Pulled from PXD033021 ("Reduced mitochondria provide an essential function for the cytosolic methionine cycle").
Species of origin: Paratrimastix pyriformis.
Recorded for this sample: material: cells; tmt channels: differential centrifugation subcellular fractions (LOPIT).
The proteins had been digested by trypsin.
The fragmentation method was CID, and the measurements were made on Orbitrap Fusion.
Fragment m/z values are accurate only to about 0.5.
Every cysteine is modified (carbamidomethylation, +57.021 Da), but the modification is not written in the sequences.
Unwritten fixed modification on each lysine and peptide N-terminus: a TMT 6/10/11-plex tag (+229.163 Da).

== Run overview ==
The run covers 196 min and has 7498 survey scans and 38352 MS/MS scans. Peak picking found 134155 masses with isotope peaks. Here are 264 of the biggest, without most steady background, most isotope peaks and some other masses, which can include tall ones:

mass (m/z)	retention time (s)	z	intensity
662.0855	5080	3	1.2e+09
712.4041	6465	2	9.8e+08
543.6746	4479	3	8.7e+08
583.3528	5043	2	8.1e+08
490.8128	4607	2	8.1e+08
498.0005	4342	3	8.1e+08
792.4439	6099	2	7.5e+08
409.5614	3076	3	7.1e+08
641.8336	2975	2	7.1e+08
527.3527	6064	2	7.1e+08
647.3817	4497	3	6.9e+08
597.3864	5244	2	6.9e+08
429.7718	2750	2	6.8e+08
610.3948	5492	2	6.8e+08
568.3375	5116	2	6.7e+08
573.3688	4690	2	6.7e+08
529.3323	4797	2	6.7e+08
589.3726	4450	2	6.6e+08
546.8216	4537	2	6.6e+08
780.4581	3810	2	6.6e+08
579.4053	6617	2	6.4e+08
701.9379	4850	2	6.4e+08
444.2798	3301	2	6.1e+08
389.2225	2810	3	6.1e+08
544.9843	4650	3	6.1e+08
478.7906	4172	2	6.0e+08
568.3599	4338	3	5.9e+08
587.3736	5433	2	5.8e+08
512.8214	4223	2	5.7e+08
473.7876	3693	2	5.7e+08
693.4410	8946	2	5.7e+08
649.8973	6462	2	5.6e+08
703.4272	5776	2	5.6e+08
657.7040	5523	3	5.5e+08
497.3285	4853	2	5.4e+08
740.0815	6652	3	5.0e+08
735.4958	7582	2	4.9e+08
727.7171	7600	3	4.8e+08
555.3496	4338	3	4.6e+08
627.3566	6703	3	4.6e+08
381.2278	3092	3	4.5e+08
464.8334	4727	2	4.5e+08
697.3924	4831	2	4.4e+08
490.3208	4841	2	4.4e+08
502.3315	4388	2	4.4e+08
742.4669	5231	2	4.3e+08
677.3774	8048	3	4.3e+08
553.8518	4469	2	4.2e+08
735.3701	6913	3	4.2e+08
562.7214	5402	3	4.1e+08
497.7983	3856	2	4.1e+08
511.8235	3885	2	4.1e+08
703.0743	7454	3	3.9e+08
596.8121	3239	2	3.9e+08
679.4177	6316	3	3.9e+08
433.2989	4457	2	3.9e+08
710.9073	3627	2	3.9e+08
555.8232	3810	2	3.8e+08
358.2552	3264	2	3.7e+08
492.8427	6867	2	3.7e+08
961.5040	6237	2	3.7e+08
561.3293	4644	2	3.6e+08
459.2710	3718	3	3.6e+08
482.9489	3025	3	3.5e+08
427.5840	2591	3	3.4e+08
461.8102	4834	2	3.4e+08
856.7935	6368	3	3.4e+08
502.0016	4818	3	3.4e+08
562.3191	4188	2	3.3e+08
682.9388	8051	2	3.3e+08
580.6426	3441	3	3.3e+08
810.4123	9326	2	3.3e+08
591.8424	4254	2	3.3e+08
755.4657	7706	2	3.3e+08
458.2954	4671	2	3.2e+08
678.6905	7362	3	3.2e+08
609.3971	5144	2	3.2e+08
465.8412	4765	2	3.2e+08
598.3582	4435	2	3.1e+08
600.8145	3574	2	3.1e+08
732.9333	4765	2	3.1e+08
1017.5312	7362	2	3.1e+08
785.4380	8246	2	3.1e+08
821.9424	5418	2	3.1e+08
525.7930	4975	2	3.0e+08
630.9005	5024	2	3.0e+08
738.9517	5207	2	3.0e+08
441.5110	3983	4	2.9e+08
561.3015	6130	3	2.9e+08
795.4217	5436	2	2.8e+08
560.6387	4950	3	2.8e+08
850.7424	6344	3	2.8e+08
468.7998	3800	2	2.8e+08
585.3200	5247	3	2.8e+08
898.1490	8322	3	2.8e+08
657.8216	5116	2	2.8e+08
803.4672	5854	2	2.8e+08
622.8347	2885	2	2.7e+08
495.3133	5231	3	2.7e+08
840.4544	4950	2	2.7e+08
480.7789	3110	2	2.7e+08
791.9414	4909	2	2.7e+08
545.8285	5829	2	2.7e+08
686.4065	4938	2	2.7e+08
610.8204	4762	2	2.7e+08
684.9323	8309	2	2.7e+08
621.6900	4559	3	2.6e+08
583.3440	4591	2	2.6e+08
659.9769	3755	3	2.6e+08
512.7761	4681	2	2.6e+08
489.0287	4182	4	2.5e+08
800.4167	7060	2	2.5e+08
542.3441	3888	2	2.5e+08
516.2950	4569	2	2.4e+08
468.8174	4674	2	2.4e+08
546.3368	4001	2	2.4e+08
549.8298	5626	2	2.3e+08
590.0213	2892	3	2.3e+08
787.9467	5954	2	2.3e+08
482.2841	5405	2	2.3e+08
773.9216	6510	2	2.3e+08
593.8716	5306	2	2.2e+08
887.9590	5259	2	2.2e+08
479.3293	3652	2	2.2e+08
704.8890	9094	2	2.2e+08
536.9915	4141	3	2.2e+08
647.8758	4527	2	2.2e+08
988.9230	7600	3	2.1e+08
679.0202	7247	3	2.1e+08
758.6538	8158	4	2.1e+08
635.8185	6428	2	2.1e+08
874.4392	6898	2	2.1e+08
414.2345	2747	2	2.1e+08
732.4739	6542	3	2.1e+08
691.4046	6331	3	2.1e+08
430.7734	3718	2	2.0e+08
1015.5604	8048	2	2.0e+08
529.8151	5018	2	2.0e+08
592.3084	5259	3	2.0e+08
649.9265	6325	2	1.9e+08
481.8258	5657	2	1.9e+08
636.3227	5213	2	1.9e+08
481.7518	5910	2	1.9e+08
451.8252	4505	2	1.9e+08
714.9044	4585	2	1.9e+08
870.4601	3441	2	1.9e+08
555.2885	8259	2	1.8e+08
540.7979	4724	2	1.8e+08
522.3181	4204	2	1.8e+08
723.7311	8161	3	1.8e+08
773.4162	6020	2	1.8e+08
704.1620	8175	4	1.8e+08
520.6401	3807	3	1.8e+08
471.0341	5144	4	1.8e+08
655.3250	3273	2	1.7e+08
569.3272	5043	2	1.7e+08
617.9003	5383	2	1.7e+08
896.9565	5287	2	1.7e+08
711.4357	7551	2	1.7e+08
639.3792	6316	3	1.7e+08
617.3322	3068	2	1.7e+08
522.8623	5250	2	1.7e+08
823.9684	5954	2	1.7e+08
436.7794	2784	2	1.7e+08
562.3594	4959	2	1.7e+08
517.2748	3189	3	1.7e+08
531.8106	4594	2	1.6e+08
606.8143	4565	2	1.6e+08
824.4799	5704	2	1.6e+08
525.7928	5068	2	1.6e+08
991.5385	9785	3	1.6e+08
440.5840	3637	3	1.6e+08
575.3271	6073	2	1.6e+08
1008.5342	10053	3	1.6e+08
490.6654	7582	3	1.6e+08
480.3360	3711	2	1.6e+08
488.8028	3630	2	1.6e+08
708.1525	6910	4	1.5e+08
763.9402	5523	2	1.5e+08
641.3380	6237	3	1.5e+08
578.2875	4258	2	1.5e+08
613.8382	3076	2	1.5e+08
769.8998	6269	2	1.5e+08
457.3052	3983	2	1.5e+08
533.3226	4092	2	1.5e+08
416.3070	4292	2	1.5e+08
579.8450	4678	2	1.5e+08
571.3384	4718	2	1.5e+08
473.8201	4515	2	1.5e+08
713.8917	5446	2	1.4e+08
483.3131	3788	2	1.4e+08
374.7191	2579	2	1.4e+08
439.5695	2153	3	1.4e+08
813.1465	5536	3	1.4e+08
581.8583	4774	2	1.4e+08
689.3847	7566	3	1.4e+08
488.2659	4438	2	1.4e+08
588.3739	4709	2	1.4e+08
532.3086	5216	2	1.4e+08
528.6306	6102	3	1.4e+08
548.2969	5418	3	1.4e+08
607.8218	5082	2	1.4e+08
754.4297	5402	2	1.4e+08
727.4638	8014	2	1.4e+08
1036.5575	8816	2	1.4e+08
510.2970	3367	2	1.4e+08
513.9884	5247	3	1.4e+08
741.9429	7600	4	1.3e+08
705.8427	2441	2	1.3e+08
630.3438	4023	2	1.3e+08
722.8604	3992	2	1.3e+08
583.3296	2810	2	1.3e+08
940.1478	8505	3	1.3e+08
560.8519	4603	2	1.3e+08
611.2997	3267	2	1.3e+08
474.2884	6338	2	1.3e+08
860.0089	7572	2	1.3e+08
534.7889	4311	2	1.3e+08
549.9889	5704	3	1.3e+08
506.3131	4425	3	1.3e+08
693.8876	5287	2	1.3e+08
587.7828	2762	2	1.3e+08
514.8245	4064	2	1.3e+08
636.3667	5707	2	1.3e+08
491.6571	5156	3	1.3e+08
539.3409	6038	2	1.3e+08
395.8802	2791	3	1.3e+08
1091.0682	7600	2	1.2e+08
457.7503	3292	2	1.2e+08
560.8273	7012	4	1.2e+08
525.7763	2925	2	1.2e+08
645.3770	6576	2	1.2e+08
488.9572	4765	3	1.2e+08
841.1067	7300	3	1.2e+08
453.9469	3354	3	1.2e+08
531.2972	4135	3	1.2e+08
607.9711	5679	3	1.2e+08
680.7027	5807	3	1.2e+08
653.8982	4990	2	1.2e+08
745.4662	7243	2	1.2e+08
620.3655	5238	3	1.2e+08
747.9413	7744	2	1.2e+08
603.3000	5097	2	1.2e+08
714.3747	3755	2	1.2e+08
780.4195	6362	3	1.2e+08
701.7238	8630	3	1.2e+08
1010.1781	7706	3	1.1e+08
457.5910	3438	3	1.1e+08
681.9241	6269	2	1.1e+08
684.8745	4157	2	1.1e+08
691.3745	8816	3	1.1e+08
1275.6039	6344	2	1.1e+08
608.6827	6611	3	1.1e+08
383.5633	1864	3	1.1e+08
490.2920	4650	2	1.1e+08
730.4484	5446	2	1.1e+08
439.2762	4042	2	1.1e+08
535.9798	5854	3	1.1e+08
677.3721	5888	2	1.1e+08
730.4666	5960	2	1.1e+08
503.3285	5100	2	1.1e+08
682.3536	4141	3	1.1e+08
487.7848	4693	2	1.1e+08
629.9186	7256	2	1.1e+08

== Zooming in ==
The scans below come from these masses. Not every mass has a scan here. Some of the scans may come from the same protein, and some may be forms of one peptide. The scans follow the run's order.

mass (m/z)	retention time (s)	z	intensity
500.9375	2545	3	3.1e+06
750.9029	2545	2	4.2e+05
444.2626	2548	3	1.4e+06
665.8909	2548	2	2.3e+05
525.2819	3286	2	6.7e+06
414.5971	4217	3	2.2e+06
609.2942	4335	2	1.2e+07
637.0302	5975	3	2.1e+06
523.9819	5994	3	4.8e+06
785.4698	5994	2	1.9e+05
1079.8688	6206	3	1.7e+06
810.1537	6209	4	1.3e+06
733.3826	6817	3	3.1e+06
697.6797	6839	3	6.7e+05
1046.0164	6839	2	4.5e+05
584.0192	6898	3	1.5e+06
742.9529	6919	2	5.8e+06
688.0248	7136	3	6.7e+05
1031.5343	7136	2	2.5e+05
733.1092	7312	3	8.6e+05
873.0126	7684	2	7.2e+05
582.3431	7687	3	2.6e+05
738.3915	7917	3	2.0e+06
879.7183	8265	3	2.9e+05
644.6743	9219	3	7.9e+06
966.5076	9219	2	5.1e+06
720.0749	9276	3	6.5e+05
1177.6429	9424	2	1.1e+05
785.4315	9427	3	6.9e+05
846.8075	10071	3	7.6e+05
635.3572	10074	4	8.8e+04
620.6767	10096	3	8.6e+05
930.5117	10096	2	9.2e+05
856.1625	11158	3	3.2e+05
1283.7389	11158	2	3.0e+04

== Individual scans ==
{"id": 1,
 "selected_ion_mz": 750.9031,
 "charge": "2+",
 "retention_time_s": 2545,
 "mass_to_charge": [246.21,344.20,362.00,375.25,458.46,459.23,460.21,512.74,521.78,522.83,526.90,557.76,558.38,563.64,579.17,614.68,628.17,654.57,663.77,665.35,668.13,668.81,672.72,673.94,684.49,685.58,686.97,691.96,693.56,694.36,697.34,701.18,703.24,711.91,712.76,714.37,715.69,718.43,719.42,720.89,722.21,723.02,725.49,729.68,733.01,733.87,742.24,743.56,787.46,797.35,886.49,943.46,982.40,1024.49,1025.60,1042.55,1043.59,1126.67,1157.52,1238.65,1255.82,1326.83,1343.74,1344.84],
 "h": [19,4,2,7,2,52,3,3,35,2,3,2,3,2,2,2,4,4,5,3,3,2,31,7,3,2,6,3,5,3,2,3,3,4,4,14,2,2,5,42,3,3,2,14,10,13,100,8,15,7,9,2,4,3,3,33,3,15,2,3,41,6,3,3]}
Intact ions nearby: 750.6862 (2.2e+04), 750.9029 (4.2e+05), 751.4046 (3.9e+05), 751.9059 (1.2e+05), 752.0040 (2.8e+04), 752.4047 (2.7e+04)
Peak labels: 246.21 = y2, 344.20 = b1, 375.25 = y3, 459.23 = b2, 460.21 = b2 M+1, 521.78 = y9++, 558.38 = b3, 697.34 = b4-NH3, 714.37 = b4, 742.24 = parent-H2O++, 787.46 = y7, 943.46 = y8, 1042.55 = y9, 1043.59 = y9 M+1, 1126.67 = b8, 1157.52 = y10, 1238.65 = b9-NH3, 1255.82 = b9, 1326.83 = b10
Putative peptide: NDVRPSVEEAR
How sure: firm
Protein: Transcription elongation factor SPT5 (PAPYR_9632, A0ABQ8U7U9)

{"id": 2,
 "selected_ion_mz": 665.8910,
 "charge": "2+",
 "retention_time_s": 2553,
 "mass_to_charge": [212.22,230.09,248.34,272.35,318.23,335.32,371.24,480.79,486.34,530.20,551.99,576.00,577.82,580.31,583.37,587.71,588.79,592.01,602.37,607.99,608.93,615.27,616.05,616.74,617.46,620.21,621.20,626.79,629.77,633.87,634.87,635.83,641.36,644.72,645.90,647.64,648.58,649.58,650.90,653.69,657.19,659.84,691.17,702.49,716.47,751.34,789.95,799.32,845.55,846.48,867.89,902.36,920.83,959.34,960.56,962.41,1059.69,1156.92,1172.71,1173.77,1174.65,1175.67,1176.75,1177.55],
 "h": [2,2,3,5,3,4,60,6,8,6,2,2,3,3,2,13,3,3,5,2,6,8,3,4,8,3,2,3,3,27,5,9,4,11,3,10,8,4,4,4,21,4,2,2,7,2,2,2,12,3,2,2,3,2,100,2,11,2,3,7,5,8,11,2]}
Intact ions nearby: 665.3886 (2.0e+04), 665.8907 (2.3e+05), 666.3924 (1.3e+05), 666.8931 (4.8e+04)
Peak labels: 272.35 = y2, 371.24 = y3, 486.34 = y4, 615.27 = y5, 657.19 = parent-H2O++, 716.47 = b2, 845.55 = b3, 846.48 = b3 M+1, 960.56 = b4, 1059.69 = b5
Putative peptide: KEEDVPR
How sure: firm
Protein: Transcription elongation factor SPT5 (PAPYR_9632, A0ABQ8U7U9)

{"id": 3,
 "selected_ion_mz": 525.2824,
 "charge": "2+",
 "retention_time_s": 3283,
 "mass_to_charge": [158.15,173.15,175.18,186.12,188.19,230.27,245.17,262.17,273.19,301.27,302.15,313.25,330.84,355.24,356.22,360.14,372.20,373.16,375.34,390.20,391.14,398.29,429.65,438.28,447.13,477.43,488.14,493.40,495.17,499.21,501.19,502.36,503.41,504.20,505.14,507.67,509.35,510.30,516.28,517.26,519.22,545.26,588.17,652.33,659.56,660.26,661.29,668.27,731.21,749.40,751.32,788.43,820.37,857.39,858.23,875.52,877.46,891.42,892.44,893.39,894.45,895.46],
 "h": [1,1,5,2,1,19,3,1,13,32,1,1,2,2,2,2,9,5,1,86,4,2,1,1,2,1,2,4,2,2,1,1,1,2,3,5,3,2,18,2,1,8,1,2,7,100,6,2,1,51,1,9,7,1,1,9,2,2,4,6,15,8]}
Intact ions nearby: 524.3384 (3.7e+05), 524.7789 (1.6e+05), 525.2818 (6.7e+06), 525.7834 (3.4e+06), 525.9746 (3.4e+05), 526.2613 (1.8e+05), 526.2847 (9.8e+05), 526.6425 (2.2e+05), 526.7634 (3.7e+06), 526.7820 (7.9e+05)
Peak labels: 175.18 = y1, 245.17 = y2-NH3, 273.19 = a1, 301.27 = b1, 372.20 = y3-H2O, 390.20 = y3, 391.14 = y3 M+1, 505.14 = y4, 516.28 = parent-H2O++, 545.26 = b3, 660.26 = b4, 661.29 = b4 M+1, 749.40 = y6, 788.43 = b5, 875.52 = b6
Putative peptide: APFDQSR
How sure: firm
Protein: methionine--tRNA ligase (PAPYR_783, A0ABQ8UUG6)

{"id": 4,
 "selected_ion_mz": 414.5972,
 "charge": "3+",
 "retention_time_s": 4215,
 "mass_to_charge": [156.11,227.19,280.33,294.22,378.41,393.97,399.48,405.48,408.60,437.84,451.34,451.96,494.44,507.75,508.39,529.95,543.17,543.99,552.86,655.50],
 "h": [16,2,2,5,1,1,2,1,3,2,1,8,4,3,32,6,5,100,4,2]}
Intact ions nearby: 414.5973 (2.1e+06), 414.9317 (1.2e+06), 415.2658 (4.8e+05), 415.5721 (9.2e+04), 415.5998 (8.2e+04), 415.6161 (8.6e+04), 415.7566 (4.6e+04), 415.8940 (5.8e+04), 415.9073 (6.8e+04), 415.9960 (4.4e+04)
Peak labels: 156.11 = y1, 227.19 = y2, 294.22 = b1++, 451.96 = b4++, 508.39 = b5++, 543.99 = b6++, 655.50 = y6
Putative peptide: KPAFLAH
How sure: firm
Protein: methionine--tRNA ligase (PAPYR_783, A0ABQ8UUG6)

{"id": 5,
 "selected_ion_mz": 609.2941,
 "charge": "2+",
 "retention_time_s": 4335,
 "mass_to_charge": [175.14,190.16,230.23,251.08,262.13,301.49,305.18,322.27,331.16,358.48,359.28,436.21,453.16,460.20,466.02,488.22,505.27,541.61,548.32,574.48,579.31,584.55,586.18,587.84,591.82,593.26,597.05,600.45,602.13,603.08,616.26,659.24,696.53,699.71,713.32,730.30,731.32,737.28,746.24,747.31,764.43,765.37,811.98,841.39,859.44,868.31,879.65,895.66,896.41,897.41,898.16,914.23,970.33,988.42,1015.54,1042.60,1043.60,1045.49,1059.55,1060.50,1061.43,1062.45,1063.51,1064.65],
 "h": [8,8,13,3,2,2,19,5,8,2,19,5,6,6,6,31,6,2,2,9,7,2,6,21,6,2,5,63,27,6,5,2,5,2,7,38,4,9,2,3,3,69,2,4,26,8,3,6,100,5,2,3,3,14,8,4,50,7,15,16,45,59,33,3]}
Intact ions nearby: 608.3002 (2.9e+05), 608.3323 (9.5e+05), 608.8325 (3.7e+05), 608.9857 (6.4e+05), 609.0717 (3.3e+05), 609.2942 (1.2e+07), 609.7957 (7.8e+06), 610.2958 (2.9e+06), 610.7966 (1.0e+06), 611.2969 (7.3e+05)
Peak labels: 175.14 = y1, 305.18 = y2-NH3, 322.27 = y2, 331.16 = a1, 359.28 = b1, 436.21 = y3-NH3, 453.16 = y3, 460.20 = a2, 488.22 = b2, 600.45 = parent-H2O++, 602.13 = b3, 603.08 = b3 M+1, 616.26 = y4, 713.32 = y5-NH3, 730.30 = y5, 731.32 = y5 M+1, 737.28 = a4, 747.31 = b4-H2O, 765.37 = b4, 841.39 = y6-H2O, 859.44 = y6, 868.31 = a5, 896.41 = b5, 897.41 = b5 M+1, 1015.54 = a6, 1043.60 = b6
Putative peptide: EENYMFR
How sure: firm
Protein: methionine--tRNA ligase (PAPYR_783, A0ABQ8UUG6)

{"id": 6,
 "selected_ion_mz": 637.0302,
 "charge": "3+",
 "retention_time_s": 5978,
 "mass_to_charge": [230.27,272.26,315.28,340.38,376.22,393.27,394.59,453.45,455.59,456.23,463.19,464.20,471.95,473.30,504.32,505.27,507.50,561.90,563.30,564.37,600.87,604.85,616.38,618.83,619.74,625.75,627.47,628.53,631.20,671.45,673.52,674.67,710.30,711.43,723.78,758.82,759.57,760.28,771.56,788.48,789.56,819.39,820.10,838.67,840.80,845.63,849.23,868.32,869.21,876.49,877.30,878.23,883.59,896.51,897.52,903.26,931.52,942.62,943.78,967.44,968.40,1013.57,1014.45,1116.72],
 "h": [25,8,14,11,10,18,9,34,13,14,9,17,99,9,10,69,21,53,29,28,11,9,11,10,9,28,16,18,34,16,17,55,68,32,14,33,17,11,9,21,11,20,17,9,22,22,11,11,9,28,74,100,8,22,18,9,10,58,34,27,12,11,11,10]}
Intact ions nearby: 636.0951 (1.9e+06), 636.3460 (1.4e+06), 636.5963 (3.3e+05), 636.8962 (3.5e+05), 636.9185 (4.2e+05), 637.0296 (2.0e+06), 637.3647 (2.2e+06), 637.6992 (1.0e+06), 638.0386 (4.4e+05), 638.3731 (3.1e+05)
Peak labels: 272.26 = y2, 315.28 = y3++ or y6+++, 393.27 = b1, 464.20 = b2, 471.95 = y6++, 507.50 = y7++, 563.30 = b3, 631.20 = parent-H2O+++, 710.30 = b4, 711.43 = b4 M+1, 723.78 = y10++, 758.82 = y11++, 819.39 = b10++, 845.63 = y5, 868.32 = b11++, 896.51 = b5, 942.62 = y6, 943.78 = y6 M+1, 967.44 = b6, 968.40 = b6 M+1, 1013.57 = y7
Putative peptide: YAVFWAPSEKPR
How sure: firm
Protein: methionine--tRNA ligase (PAPYR_783, A0ABQ8UUG6)

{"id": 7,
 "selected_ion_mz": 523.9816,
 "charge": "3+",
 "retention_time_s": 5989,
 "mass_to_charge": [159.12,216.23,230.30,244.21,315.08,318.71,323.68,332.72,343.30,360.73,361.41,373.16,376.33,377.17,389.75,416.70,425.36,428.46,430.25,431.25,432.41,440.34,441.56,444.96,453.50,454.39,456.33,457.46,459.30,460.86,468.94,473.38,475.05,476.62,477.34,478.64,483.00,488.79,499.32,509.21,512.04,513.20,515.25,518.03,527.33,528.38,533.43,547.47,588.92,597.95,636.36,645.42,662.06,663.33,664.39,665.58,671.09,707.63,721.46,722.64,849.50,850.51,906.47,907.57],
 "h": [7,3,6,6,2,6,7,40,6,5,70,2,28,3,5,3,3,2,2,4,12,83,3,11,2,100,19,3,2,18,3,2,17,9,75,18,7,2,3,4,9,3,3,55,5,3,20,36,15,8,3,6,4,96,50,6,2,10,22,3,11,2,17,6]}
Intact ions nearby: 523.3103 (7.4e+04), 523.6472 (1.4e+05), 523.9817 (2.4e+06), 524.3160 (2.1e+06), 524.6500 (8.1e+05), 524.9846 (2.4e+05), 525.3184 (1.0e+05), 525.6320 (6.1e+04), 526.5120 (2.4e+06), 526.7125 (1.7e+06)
Peak labels: 159.12 = imm(W), 332.72 = b4++, 343.30 = b1, 361.41 = b5++, 376.33 = y1, 377.17 = y1 M+1, 425.36 = y4++, 428.46 = a2, 444.96 = y5-H2O++, 454.39 = b6++, 456.33 = b2, 457.46 = b2 M+1, 459.30 = y2-H2O, 477.34 = y2, 499.32 = a3, 518.03 = parent-H2O+++, 527.33 = b3, 547.47 = b7++, 588.92 = b8-H2O++, 597.95 = b8++, 645.42 = y3-H2O, 663.33 = y3, 721.46 = b5, 722.64 = b5 M+1, 849.50 = y4, 850.51 = y4 M+1, 906.47 = y5
Putative peptide: IIAHGWWTK
How sure: firm
Protein: methionine--tRNA ligase (PAPYR_783, A0ABQ8UUG6)

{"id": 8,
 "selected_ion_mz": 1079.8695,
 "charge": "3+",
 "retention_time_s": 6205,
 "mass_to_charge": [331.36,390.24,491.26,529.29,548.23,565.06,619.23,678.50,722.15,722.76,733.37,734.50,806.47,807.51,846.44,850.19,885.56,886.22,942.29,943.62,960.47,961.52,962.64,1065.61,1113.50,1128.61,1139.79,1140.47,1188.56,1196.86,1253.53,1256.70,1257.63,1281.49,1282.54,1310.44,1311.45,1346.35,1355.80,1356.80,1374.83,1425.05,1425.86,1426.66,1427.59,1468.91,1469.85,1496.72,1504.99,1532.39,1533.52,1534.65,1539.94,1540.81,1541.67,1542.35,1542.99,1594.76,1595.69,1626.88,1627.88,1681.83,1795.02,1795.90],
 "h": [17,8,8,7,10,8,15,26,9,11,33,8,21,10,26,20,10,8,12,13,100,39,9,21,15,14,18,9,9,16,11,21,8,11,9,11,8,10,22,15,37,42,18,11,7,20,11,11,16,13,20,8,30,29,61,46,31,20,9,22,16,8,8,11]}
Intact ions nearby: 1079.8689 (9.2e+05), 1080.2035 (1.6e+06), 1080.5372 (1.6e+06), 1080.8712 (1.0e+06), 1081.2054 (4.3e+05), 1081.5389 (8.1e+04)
Peak labels: 331.36 = y2, 390.24 = b1, 491.26 = b2, 529.29 = b8++, 548.23 = b3, 619.23 = b4, 733.37 = b5, 734.50 = b5 M+1, 806.47 = y13++, 846.44 = b6, 850.19 = y14++, 885.56 = y15++, 942.29 = y16++, 960.47 = b7, 961.52 = b7 M+1, 1128.61 = b9, 1139.79 = y20++, 1196.86 = y21++, 1253.53 = y22++, 1256.70 = b10, 1257.63 = b10 M+1, 1310.44 = y23++, 1355.80 = b11, 1356.80 = b11 M+1, 1425.05 = y26++, 1468.91 = b12, 1469.85 = b12 M+1, 1496.72 = y12-H2O, 1532.39 = b26++, 1539.94 = b13, 1540.81 = b13 M+1, 1594.76 = y13-NH3, 1595.69 = y13-NH3 M+1, 1626.88 = b14, 1627.88 = b14 M+1, 1681.83 = y14-NH3, 1795.02 = b16
Putative peptide: CTGANLNPAQVIASPAPQAQWEEEDRR
How sure: firm
Protein: methionine--tRNA ligase (PAPYR_783, A0ABQ8UUG6)

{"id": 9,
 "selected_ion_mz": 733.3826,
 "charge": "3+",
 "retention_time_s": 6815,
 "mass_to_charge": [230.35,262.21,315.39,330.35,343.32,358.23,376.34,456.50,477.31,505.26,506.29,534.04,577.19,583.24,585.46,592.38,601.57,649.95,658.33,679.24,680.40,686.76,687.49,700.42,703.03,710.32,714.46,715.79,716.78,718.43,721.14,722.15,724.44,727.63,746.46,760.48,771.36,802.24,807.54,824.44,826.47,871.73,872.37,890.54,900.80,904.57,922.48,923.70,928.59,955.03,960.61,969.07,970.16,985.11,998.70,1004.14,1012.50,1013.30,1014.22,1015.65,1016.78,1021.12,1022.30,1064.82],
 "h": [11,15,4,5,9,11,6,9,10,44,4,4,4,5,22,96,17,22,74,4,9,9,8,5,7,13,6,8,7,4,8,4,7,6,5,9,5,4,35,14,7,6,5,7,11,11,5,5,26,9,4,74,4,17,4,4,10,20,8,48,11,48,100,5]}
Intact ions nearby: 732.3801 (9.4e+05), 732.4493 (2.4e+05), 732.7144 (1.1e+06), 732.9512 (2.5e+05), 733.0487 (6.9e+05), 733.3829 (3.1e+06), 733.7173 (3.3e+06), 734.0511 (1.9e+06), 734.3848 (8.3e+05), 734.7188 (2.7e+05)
Peak labels: 262.21 = y2, 315.39 = a1, 343.32 = b1, 456.50 = b2, 585.46 = b3, 592.38 = y7++, 649.95 = y8++, 679.24 = y5, 714.46 = y9++, 760.48 = b8++, 807.54 = y10++, 824.44 = b9++, 826.47 = y6, 900.80 = b5, 904.57 = b10++, 928.59 = y12++, 969.07 = b11++, 1012.50 = b12++, 1015.65 = b6, 1016.78 = b6 M+1
Putative peptide: LLEWEDKFQCESR
How sure: firm
Protein: methionine--tRNA ligase (PAPYR_783, A0ABQ8UUG6)

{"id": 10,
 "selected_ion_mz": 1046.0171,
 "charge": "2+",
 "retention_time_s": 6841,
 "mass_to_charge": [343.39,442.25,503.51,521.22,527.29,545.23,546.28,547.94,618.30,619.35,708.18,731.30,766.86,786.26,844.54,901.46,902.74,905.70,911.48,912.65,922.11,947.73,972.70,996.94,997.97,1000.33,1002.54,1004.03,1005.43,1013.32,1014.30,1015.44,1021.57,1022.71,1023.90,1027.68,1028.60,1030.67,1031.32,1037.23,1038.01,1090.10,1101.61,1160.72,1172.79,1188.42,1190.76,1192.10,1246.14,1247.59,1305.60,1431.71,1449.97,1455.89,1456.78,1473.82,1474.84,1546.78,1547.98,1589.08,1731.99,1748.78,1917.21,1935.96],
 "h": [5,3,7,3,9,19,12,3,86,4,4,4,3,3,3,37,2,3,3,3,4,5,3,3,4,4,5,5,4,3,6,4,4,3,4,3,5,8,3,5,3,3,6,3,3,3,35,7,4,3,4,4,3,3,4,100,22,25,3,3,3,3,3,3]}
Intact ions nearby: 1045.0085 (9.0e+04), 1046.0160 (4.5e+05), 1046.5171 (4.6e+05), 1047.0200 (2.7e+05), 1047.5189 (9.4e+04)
Peak labels: 343.39 = b1, 503.51 = b2, 527.29 = y4-H2O, 545.23 = y4, 618.30 = b3, 619.35 = b3 M+1, 731.30 = y6, 844.54 = y7, 901.46 = b6, 1002.54 = y9, 1037.23 = parent-H2O++, 1160.72 = b9, 1190.76 = y11, 1247.59 = b10, 1305.60 = y12, 1431.71 = b12, 1455.89 = y14-H2O, 1456.78 = y14-NH3, 1473.82 = y14, 1474.84 = y14 M+1, 1546.78 = b13, 1748.78 = y16
Putative peptide: LCDPADSTASLADQLER
How sure: firm
Protein: Geranylgeranyl transferase type-2 subunit alpha (PAPYR_530, A0ABQ8UWR1)

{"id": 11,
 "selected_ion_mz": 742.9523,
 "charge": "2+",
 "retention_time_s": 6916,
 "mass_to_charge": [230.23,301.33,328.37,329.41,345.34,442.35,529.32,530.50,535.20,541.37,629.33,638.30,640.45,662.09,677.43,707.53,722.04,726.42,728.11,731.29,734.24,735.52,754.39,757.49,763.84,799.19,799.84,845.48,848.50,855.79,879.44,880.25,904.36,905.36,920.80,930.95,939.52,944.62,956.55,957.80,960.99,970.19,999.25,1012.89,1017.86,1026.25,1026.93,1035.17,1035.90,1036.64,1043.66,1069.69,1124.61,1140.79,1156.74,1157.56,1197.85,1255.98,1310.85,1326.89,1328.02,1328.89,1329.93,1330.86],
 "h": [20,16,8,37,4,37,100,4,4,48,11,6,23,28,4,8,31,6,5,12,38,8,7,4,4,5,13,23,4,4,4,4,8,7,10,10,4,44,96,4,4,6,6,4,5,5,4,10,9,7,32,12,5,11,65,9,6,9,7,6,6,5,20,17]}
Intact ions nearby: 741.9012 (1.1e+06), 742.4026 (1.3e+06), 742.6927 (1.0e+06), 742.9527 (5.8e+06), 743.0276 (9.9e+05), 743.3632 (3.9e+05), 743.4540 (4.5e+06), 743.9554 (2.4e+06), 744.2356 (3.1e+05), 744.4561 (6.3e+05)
Peak labels: 301.33 = a1, 329.41 = b1, 345.34 = y3, 442.35 = b2, 529.32 = y5, 530.50 = y5 M+1, 541.37 = b3, 640.45 = b4, 731.29 = y7, 734.24 = parent-H2O++, 754.39 = b5, 845.48 = y8, 939.52 = b7-NH3, 944.62 = y9, 956.55 = b7, 1043.66 = y10, 1069.69 = b8, 1140.79 = b9, 1156.74 = y11, 1157.56 = y11 M+1, 1197.85 = b10, 1310.85 = b11
Putative peptide: VLVVNSDLAGLR
How sure: firm
Protein: Transcription elongation factor SPT5 (PAPYR_9632, A0ABQ8U7U9)

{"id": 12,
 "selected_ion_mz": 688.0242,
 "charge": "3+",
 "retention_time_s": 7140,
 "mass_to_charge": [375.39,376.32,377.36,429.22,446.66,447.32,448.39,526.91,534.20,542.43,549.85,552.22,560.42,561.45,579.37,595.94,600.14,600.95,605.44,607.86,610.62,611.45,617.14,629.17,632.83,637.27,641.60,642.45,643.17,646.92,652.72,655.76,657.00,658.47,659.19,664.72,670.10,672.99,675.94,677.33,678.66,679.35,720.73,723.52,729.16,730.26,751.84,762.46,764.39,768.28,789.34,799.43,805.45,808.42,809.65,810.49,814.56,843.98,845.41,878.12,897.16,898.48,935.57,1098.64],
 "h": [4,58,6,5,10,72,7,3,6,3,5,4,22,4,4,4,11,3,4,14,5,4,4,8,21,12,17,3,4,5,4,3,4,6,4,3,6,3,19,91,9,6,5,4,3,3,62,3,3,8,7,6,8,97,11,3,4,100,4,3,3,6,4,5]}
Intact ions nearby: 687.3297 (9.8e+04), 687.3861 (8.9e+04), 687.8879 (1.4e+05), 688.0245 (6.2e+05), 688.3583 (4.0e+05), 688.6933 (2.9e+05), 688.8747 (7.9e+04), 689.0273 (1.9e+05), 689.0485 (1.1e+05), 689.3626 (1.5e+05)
Peak labels: 376.32 = y1, 377.36 = y1 M+1, 447.32 = y2, 448.39 = y2 M+1, 560.42 = y3, 561.45 = y3 M+1, 600.14 = b9++, 677.33 = b11-H2O++, 751.84 = b12++, 762.46 = y5, 808.42 = b13++, 843.98 = b14++, 935.57 = b7, 1098.64 = b8
Putative peptide: ADADEFGYTTAMIAK
How sure: good
Protein: Geranylgeranyl transferase type-2 subunit alpha (PAPYR_530, A0ABQ8UWR1)

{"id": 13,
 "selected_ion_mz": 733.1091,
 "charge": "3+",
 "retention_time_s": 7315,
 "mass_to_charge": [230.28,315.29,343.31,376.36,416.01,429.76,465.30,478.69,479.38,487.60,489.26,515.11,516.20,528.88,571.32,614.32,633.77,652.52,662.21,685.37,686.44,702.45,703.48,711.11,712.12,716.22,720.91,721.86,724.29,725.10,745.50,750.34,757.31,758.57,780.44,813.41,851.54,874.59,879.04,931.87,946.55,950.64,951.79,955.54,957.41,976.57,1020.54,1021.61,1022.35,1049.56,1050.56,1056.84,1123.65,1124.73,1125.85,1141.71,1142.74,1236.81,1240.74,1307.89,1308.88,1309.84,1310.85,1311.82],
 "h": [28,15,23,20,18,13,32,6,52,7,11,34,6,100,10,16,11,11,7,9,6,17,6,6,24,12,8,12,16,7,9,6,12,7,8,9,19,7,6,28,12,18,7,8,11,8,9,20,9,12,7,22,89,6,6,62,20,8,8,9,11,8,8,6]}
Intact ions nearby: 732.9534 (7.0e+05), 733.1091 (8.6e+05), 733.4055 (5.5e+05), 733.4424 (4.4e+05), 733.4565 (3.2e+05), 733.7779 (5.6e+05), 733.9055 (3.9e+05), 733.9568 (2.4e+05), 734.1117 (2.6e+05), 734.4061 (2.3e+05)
Peak labels: 429.76 = b4++, 479.38 = b5++, 528.88 = b6++, 571.32 = y10++, 745.50 = y6, 874.59 = y7, 955.54 = b14++, 1056.84 = b6, 1141.71 = y10, 1142.74 = y10 M+1, 1240.74 = y11
Putative peptide: SKPSVVPIGEWTAVLR
How sure: good
Protein: Transcription elongation factor SPT5 (PAPYR_9632, A0ABQ8U7U9)

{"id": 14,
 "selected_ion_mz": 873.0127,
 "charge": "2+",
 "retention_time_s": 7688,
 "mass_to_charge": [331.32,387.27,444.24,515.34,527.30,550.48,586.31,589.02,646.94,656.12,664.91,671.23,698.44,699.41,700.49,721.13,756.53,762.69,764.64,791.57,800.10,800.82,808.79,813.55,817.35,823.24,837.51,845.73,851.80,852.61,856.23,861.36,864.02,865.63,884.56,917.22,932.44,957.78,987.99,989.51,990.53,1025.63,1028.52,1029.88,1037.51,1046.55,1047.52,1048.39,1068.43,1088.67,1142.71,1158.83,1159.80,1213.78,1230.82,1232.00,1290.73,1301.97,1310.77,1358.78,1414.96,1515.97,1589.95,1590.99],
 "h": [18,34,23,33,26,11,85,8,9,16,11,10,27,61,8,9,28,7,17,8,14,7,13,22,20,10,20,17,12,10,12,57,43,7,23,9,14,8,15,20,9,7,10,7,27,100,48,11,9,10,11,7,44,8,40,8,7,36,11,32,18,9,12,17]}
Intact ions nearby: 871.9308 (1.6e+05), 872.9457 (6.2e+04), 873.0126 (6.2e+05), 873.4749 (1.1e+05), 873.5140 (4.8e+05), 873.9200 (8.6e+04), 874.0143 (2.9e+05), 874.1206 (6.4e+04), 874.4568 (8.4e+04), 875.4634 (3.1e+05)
Peak labels: 331.32 = b1, 387.27 = y3, 444.24 = b2, 515.34 = b3, 586.31 = b4, 698.44 = y6, 699.41 = b5, 700.49 = b5 M+1, 756.53 = b6, 813.55 = b7, 861.36 = y7, 864.02 = parent-H2O++, 884.56 = b8, 932.44 = y8, 989.51 = y9, 990.53 = y9 M+1, 1028.52 = y10-H2O, 1046.55 = y10, 1142.71 = y11-NH3, 1159.80 = y11, 1213.78 = y12-NH3, 1230.82 = y12, 1232.00 = y12 M+1, 1301.97 = y13, 1358.78 = b12, 1414.96 = y14
Putative peptide: TLAAIGGAYPVDVLR
How sure: firm
Protein: methionine--tRNA ligase (PAPYR_783, A0ABQ8UUG6)

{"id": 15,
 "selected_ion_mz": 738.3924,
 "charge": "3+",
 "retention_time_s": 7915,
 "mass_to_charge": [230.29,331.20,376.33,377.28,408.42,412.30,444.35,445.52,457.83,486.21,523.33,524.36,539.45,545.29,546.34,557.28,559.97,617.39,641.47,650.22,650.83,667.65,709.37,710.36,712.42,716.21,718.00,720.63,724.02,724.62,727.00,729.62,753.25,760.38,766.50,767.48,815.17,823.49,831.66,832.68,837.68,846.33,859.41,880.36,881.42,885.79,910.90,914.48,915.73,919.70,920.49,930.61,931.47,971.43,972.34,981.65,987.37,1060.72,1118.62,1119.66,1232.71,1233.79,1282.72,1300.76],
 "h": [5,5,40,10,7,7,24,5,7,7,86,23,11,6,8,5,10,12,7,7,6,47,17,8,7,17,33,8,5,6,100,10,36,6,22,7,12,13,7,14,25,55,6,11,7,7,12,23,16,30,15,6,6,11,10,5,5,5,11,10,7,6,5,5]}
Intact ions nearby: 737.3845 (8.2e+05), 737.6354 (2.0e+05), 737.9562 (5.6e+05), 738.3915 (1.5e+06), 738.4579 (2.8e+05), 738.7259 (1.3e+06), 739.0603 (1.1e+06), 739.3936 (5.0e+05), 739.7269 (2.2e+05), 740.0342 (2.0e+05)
Peak labels: 331.20 = b1, 376.33 = y1, 377.28 = y1 M+1, 444.35 = b2, 445.52 = b2 M+1, 486.21 = b7++, 523.33 = y2, 524.36 = y2 M+1, 539.45 = y7-H2O++, 559.97 = b8++, 641.47 = y9-H2O++, 650.22 = y9++, 667.65 = b10++, 709.37 = y3, 710.36 = y3 M+1, 724.62 = b11++, 753.25 = b12++, 766.50 = y4, 767.48 = y4 M+1, 815.17 = b5, 846.33 = b13++, 880.36 = y5, 881.42 = y5 M+1, 914.48 = b6, 919.70 = b14++, 971.43 = b7, 981.65 = y6, 1118.62 = b8, 1232.71 = b9, 1233.79 = b9 M+1
Putative peptide: TLPNCVGFNTNGWFK
How sure: firm
Protein: Alpha-galactosidase (PAPYR_53, A0ABQ8V192)

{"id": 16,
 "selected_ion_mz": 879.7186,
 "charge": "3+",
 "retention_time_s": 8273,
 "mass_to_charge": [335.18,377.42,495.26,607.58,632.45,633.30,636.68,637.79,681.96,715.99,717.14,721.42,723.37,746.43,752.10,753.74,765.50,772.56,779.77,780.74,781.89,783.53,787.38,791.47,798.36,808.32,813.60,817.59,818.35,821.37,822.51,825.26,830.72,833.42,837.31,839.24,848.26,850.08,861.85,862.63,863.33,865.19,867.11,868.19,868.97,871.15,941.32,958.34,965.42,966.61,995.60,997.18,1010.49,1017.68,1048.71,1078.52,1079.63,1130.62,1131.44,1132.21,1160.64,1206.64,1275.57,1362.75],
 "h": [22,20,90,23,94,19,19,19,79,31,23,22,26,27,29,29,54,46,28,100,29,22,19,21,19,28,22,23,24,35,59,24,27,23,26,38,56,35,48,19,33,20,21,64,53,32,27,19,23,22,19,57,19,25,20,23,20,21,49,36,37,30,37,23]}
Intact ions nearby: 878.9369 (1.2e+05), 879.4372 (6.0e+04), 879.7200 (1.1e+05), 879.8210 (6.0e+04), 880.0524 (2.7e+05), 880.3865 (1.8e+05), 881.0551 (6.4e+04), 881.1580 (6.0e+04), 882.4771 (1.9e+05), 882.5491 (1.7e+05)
Peak labels: 335.18 = y2, 495.26 = y3, 681.96 = b10++, 723.37 = y5, 780.74 = y13++, 818.35 = b5, 821.37 = b12++, 837.31 = y14++, 958.34 = b15++, 965.42 = b6, 1078.52 = b7, 1160.64 = y9, 1206.64 = b8, 1275.57 = y10, 1362.75 = b10
Putative peptide: TDGWEFLQGVDYGGCDICCR
How sure: firm
Protein: a variant or close relative of Alpha-galactosidase (PAPYR_53, A0ABQ8V192)

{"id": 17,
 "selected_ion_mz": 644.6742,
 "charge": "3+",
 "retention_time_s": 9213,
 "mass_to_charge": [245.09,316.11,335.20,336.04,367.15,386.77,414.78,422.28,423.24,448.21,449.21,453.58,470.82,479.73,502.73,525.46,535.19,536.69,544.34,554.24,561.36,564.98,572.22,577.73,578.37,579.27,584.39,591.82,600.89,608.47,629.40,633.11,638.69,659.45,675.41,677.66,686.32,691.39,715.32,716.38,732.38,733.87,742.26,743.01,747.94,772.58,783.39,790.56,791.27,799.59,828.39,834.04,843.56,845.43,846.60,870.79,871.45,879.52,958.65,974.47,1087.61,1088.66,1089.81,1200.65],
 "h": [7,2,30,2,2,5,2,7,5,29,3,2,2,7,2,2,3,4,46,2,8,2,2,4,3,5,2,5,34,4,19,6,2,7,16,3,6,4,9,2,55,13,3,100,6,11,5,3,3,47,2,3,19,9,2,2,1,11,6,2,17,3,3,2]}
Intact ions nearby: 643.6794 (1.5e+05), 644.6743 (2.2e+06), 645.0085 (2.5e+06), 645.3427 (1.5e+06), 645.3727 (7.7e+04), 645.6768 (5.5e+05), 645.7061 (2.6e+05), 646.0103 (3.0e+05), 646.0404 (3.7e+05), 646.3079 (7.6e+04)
Peak labels: 335.20 = y2, 448.21 = y3, 449.21 = y3 M+1, 470.82 = b7-H2O++, 544.34 = b3 or b8++, 561.36 = y4, 591.82 = b9-H2O++, 600.89 = b9++, 629.40 = b10++, 659.45 = b4, 675.41 = y5, 715.32 = y6-NH3, 716.38 = y6-NH3 M+1, 732.38 = y6, 733.87 = b12-H2O++, 743.01 = b12++, 772.58 = b5, 790.56 = b13-H2O++, 799.59 = b13++, 843.56 = b6, 845.43 = y7, 846.60 = y7 M+1, 879.52 = b14++, 958.65 = b7, 1087.61 = b8, 1088.66 = b8 M+1, 1200.65 = b9
Putative peptide: LNSDLADELGNLLCR
How sure: firm
Protein: methionine--tRNA ligase (PAPYR_783, A0ABQ8UUG6)

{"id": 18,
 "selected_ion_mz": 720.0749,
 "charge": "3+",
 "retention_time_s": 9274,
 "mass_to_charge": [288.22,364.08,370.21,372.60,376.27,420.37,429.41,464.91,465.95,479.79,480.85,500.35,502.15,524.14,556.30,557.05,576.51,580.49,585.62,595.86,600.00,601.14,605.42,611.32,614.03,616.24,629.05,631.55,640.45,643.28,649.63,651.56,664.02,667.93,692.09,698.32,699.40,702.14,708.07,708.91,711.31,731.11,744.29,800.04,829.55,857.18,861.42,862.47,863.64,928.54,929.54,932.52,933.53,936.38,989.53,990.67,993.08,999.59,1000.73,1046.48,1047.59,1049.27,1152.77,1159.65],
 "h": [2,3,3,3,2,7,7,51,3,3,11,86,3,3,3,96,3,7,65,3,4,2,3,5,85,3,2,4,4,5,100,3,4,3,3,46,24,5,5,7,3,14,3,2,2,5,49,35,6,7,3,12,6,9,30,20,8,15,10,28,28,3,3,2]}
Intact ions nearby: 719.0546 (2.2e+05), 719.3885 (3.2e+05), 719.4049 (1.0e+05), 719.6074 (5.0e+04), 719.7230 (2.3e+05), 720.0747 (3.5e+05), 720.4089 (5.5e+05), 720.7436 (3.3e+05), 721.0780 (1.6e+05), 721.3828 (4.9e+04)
Relative to scan 14, this peptide measures about 413.19 Da heavier. Shared peaks include that scan's y6, y7, y8, y9, y10 and y11. Moved by the same mass: that scan's b1 to 744.29 (b5 here), b3 to 928.54 (b7 here), b4 to 999.59 (b8 here).
Peak labels: 288.22 = y2, 370.21 = y3-NH3, 464.91 = b7++, 500.35 = b8++, 557.05 = b9++, 580.49 = y11++, 585.62 = b10++, 614.03 = b11++, 643.28 = b4, 649.63 = b12++, 651.56 = y13++, 698.32 = y6, 699.40 = y6 M+1, 708.07 = y14++, 731.11 = b13++, 744.29 = b5, 861.42 = y7, 862.47 = y7 M+1, 928.54 = b7, 929.54 = b7 M+1, 932.52 = y8, 933.53 = y8 M+1, 936.38 = b17++, 989.53 = y9, 990.67 = y9 M+1, 999.59 = b8, 1000.73 = b8 M+1, 1046.48 = y10, 1159.65 = y11
Putative peptide: DIGQTLAAIGGAYPVDVLR
How sure: firm
Protein: methionine--tRNA ligase (PAPYR_783, A0ABQ8UUG6)

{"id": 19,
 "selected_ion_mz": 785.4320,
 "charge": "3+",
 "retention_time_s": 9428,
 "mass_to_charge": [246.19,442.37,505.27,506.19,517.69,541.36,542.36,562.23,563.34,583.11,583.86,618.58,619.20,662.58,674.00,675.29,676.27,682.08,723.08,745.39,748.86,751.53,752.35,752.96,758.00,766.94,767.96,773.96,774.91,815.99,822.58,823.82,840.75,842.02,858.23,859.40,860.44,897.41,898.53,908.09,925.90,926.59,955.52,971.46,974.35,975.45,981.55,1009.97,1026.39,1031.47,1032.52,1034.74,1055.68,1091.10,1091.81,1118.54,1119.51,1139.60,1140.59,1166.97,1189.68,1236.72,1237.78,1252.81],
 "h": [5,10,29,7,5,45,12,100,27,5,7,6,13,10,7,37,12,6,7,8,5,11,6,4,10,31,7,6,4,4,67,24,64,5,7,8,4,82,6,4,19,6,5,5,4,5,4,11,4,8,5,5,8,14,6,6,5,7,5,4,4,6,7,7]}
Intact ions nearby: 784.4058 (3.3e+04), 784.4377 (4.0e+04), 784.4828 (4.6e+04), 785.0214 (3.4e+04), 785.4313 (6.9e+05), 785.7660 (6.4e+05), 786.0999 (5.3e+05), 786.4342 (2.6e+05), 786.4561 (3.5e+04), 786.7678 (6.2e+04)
Peak labels: 246.19 = y2, 442.37 = b2, 505.27 = y4, 506.19 = y4 M+1, 541.36 = b3, 542.36 = b3 M+1, 562.23 = y5, 563.34 = y5 M+1, 619.20 = b10++, 662.58 = b11++, 675.29 = y6, 676.27 = y6 M+1, 751.53 = b5, 752.35 = b5 M+1, 758.00 = y15-H2O++, 766.94 = y15++, 822.58 = b6, 840.75 = b15++, 859.40 = y8 or y17++, 897.41 = b16++, 925.90 = b17++, 1031.47 = y10, 1032.52 = y10 M+1, 1034.74 = b8, 1118.54 = y11, 1119.51 = y11 M+1, 1189.68 = y12, 1236.72 = b10
Putative peptide: LVVPLAPDMASGDALLGCVAR
How sure: firm
Protein: Geranylgeranyl transferase type-2 subunit alpha (PAPYR_530, A0ABQ8UWR1)

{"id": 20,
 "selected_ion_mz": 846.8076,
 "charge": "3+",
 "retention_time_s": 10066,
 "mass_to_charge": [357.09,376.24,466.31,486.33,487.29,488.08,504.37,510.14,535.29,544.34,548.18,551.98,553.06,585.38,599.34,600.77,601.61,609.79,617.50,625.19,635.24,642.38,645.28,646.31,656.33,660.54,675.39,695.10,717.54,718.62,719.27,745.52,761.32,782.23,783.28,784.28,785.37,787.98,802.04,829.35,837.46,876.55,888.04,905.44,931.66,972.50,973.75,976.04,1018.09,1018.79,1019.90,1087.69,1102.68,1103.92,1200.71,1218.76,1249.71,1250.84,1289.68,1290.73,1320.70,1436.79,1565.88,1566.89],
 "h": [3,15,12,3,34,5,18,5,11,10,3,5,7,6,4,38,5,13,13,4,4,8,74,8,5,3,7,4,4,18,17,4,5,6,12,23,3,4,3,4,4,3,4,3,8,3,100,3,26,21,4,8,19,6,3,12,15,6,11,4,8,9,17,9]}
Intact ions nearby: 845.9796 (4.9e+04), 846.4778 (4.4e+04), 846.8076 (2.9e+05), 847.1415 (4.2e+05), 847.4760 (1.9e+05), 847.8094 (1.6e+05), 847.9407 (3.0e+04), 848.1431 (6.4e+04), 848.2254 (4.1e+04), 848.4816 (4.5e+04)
Peak labels: 376.24 = y1, 466.31 = b6++, 486.33 = y2-H2O, 487.29 = y6++ or y2-NH3, 504.37 = y2, 551.98 = y7++, 585.38 = b3, 600.77 = b9-H2O++, 609.79 = b9++, 617.50 = y3, 645.28 = b10++, 656.33 = b4, 717.54 = y10++, 719.27 = b11++, 745.52 = y4, 783.28 = b12++, 784.28 = b5, 785.37 = b5 M+1, 876.55 = y5, 931.66 = b6, 973.75 = y6, 1018.09 = b16++, 1087.69 = b8-H2O, 1102.68 = y7, 1200.71 = b9-H2O, 1218.76 = b9, 1249.71 = y8, 1250.84 = y8 M+1, 1289.68 = b10, 1290.73 = b10 M+1, 1320.70 = y9, 1436.79 = b11, 1565.88 = b12, 1566.89 = b12 M+1
Putative peptide: ELLAQFSSLAFEPMQLQK
How sure: firm
Protein: Transcription elongation factor SPT5 (PAPYR_9632, A0ABQ8U7U9)

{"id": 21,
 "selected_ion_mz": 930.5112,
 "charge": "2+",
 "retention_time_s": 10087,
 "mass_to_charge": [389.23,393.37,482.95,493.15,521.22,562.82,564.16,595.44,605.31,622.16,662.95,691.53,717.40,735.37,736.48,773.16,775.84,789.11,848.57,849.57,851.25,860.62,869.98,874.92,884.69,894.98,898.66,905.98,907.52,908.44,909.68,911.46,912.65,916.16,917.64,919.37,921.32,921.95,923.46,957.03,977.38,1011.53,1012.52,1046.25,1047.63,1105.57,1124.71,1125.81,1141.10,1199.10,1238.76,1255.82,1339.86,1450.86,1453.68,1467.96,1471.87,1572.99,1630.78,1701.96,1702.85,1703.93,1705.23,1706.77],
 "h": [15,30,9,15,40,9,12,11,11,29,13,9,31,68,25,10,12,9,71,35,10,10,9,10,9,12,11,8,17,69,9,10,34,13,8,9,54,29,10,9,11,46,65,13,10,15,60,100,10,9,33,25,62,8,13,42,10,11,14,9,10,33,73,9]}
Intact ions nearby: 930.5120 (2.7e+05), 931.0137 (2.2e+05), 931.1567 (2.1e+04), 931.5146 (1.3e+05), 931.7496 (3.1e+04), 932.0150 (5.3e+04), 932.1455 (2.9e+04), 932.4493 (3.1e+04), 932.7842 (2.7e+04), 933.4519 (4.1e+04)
Peak labels: 389.23 = y3, 393.37 = b1, 521.22 = b2, 605.31 = y5 or b3-NH3, 622.16 = b3, 717.40 = b4-H2O, 735.37 = b4, 848.57 = b5, 849.57 = y7, 921.32 = parent-H2O++, 1011.53 = b6, 1012.52 = y8, 1124.71 = b7, 1125.81 = y9, 1238.76 = y10, 1255.82 = b8, 1339.86 = y11, 1450.86 = y12-NH3, 1467.96 = y12, 1471.87 = b10, 1572.99 = b11
Putative peptide: YQTILYLMSETLR
How sure: firm
Protein: methionine--tRNA ligase (PAPYR_783, A0ABQ8UUG6)

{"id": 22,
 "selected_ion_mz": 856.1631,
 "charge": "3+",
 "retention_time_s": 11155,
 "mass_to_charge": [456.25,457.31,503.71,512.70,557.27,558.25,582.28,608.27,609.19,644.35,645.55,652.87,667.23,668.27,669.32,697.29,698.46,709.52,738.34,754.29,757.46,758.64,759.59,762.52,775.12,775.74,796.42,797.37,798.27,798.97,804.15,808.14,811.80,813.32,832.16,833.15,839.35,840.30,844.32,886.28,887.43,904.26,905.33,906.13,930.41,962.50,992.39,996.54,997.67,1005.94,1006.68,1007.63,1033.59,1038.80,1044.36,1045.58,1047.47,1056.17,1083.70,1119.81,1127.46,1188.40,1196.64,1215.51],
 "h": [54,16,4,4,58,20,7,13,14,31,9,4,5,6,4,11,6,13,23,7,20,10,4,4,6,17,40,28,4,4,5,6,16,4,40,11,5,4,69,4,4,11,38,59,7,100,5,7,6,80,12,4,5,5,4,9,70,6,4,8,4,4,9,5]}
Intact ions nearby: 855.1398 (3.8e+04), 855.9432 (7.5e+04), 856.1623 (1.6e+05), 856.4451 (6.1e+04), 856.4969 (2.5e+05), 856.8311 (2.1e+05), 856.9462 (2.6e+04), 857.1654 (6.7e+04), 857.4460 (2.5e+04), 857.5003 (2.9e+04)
Peak labels: 456.25 = y4, 457.31 = y4 M+1, 557.27 = y5, 558.25 = y5 M+1, 644.35 = y6, 697.29 = b5, 698.46 = b5 M+1, 738.34 = b12-H2O++ or b12-NH3++, 757.46 = y7, 758.64 = y7 M+1, 775.74 = b13++, 796.42 = b6, 832.16 = b14++, 887.43 = y8-NH3, 905.33 = b15++, 962.50 = b16++, 996.54 = b17-H2O++, 1005.94 = b17++, 1006.68 = b8, 1007.63 = b8 M+1, 1056.17 = b18++, 1119.81 = b9, 1196.64 = b21++
Putative peptide: SPLGLVPLLEEDGLFLSTPIAR
How sure: good
Protein: methionine--tRNA ligase (PAPYR_783, A0ABQ8UUG6)

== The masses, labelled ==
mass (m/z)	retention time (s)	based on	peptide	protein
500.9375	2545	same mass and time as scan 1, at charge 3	NDVRPSVEEAR	Transcription elongation factor SPT5 (A0ABQ8U7U9)
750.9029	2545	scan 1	NDVRPSVEEAR	Transcription elongation factor SPT5 (A0ABQ8U7U9)
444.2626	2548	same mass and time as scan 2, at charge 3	KEEDVPR	Transcription elongation factor SPT5 (A0ABQ8U7U9)
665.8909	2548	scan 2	KEEDVPR	Transcription elongation factor SPT5 (A0ABQ8U7U9)
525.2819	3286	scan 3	APFDQSR	methionine--tRNA ligase (A0ABQ8UUG6)
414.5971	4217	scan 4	KPAFLAH	methionine--tRNA ligase (A0ABQ8UUG6)
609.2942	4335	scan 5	EENYMFR	methionine--tRNA ligase (A0ABQ8UUG6)
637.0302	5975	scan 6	YAVFWAPSEKPR	methionine--tRNA ligase (A0ABQ8UUG6)
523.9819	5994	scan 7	IIAHGWWTK	methionine--tRNA ligase (A0ABQ8UUG6)
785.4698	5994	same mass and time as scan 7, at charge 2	IIAHGWWTK	methionine--tRNA ligase (A0ABQ8UUG6)
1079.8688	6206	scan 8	CTGANLNPAQVIASPAPQAQWEEEDRR	methionine--tRNA ligase (A0ABQ8UUG6)
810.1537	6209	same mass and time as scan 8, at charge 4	CTGANLNPAQVIASPAPQAQWEEEDRR	methionine--tRNA ligase (A0ABQ8UUG6)
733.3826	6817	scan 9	LLEWEDKFQCESR	methionine--tRNA ligase (A0ABQ8UUG6)
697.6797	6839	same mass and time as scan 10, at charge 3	LCDPADSTASLADQLER	Geranylgeranyl transferase type-2 subunit alpha (A0ABQ8UWR1)
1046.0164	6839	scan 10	LCDPADSTASLADQLER	Geranylgeranyl transferase type-2 subunit alpha (A0ABQ8UWR1)
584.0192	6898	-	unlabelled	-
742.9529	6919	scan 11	VLVVNSDLAGLR	Transcription elongation factor SPT5 (A0ABQ8U7U9)
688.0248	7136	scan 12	ADADEFGYTTAMIAK	Geranylgeranyl transferase type-2 subunit alpha (A0ABQ8UWR1)
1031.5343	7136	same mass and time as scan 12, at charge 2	ADADEFGYTTAMIAK	Geranylgeranyl transferase type-2 subunit alpha (A0ABQ8UWR1)
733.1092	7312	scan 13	SKPSVVPIGEWTAVLR	Transcription elongation factor SPT5 (A0ABQ8U7U9)
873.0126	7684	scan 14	TLAAIGGAYPVDVLR	methionine--tRNA ligase (A0ABQ8UUG6)
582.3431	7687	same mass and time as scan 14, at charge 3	TLAAIGGAYPVDVLR	methionine--tRNA ligase (A0ABQ8UUG6)
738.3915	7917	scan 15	TLPNCVGFNTNGWFK	Alpha-galactosidase (A0ABQ8V192)
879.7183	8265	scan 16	TDGWEFLQGVDYGGCDICCR	a variant or close relative of Alpha-galactosidase (A0ABQ8V192)
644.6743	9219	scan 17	LNSDLADELGNLLCR	methionine--tRNA ligase (A0ABQ8UUG6)
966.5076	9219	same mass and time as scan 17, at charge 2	LNSDLADELGNLLCR	methionine--tRNA ligase (A0ABQ8UUG6)
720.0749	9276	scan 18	DIGQTLAAIGGAYPVDVLR	methionine--tRNA ligase (A0ABQ8UUG6)
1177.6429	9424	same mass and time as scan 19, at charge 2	LVVPLAPDMASGDALLGCVAR	Geranylgeranyl transferase type-2 subunit alpha (A0ABQ8UWR1)
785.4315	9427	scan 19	LVVPLAPDMASGDALLGCVAR	Geranylgeranyl transferase type-2 subunit alpha (A0ABQ8UWR1)
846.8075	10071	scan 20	ELLAQFSSLAFEPMQLQK	Transcription elongation factor SPT5 (A0ABQ8U7U9)
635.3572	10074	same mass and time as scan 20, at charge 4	ELLAQFSSLAFEPMQLQK	Transcription elongation factor SPT5 (A0ABQ8U7U9)
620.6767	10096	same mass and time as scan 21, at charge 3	YQTILYLMSETLR	methionine--tRNA ligase (A0ABQ8UUG6)
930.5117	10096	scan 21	YQTILYLMSETLR	methionine--tRNA ligase (A0ABQ8UUG6)
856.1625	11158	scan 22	SPLGLVPLLEEDGLFLSTPIAR	methionine--tRNA ligase (A0ABQ8UUG6)
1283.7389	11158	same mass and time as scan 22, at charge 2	SPLGLVPLLEEDGLFLSTPIAR	methionine--tRNA ligase (A0ABQ8UUG6)

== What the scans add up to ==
- Scans 1, 2, 11, 13 and 20: 5 peptides of Transcription elongation factor SPT5 (PAPYR_9632, A0ABQ8U7U9). These scans cover residues 178-193, 325-335, 386-397, 416-433 and 793-799 of its 1133 residues.
- Scans 3, 4, 5, 6, 7, 8, 9, 14, 17, 18, 21 and 22: 12 peptides of methionine--tRNA ligase (PAPYR_783, A0ABQ8UUG6). These scans cover residues 826-854, 867-873, 877-889, 1002-1013, 1183-1189, 1349-1357, 1371-1389, 1413-1454 and 1515-1527 of its 1646 residues.
- Scans 10, 12 and 19: 3 peptides of Geranylgeranyl transferase type-2 subunit alpha (PAPYR_530, A0ABQ8UWR1). These scans cover residues 160-174, 516-536 and 663-679 of its 852 residues.
- Scans 15 and 16: 2 peptides of Alpha-galactosidase (PAPYR_53, A0ABQ8V192) or of its close relatives.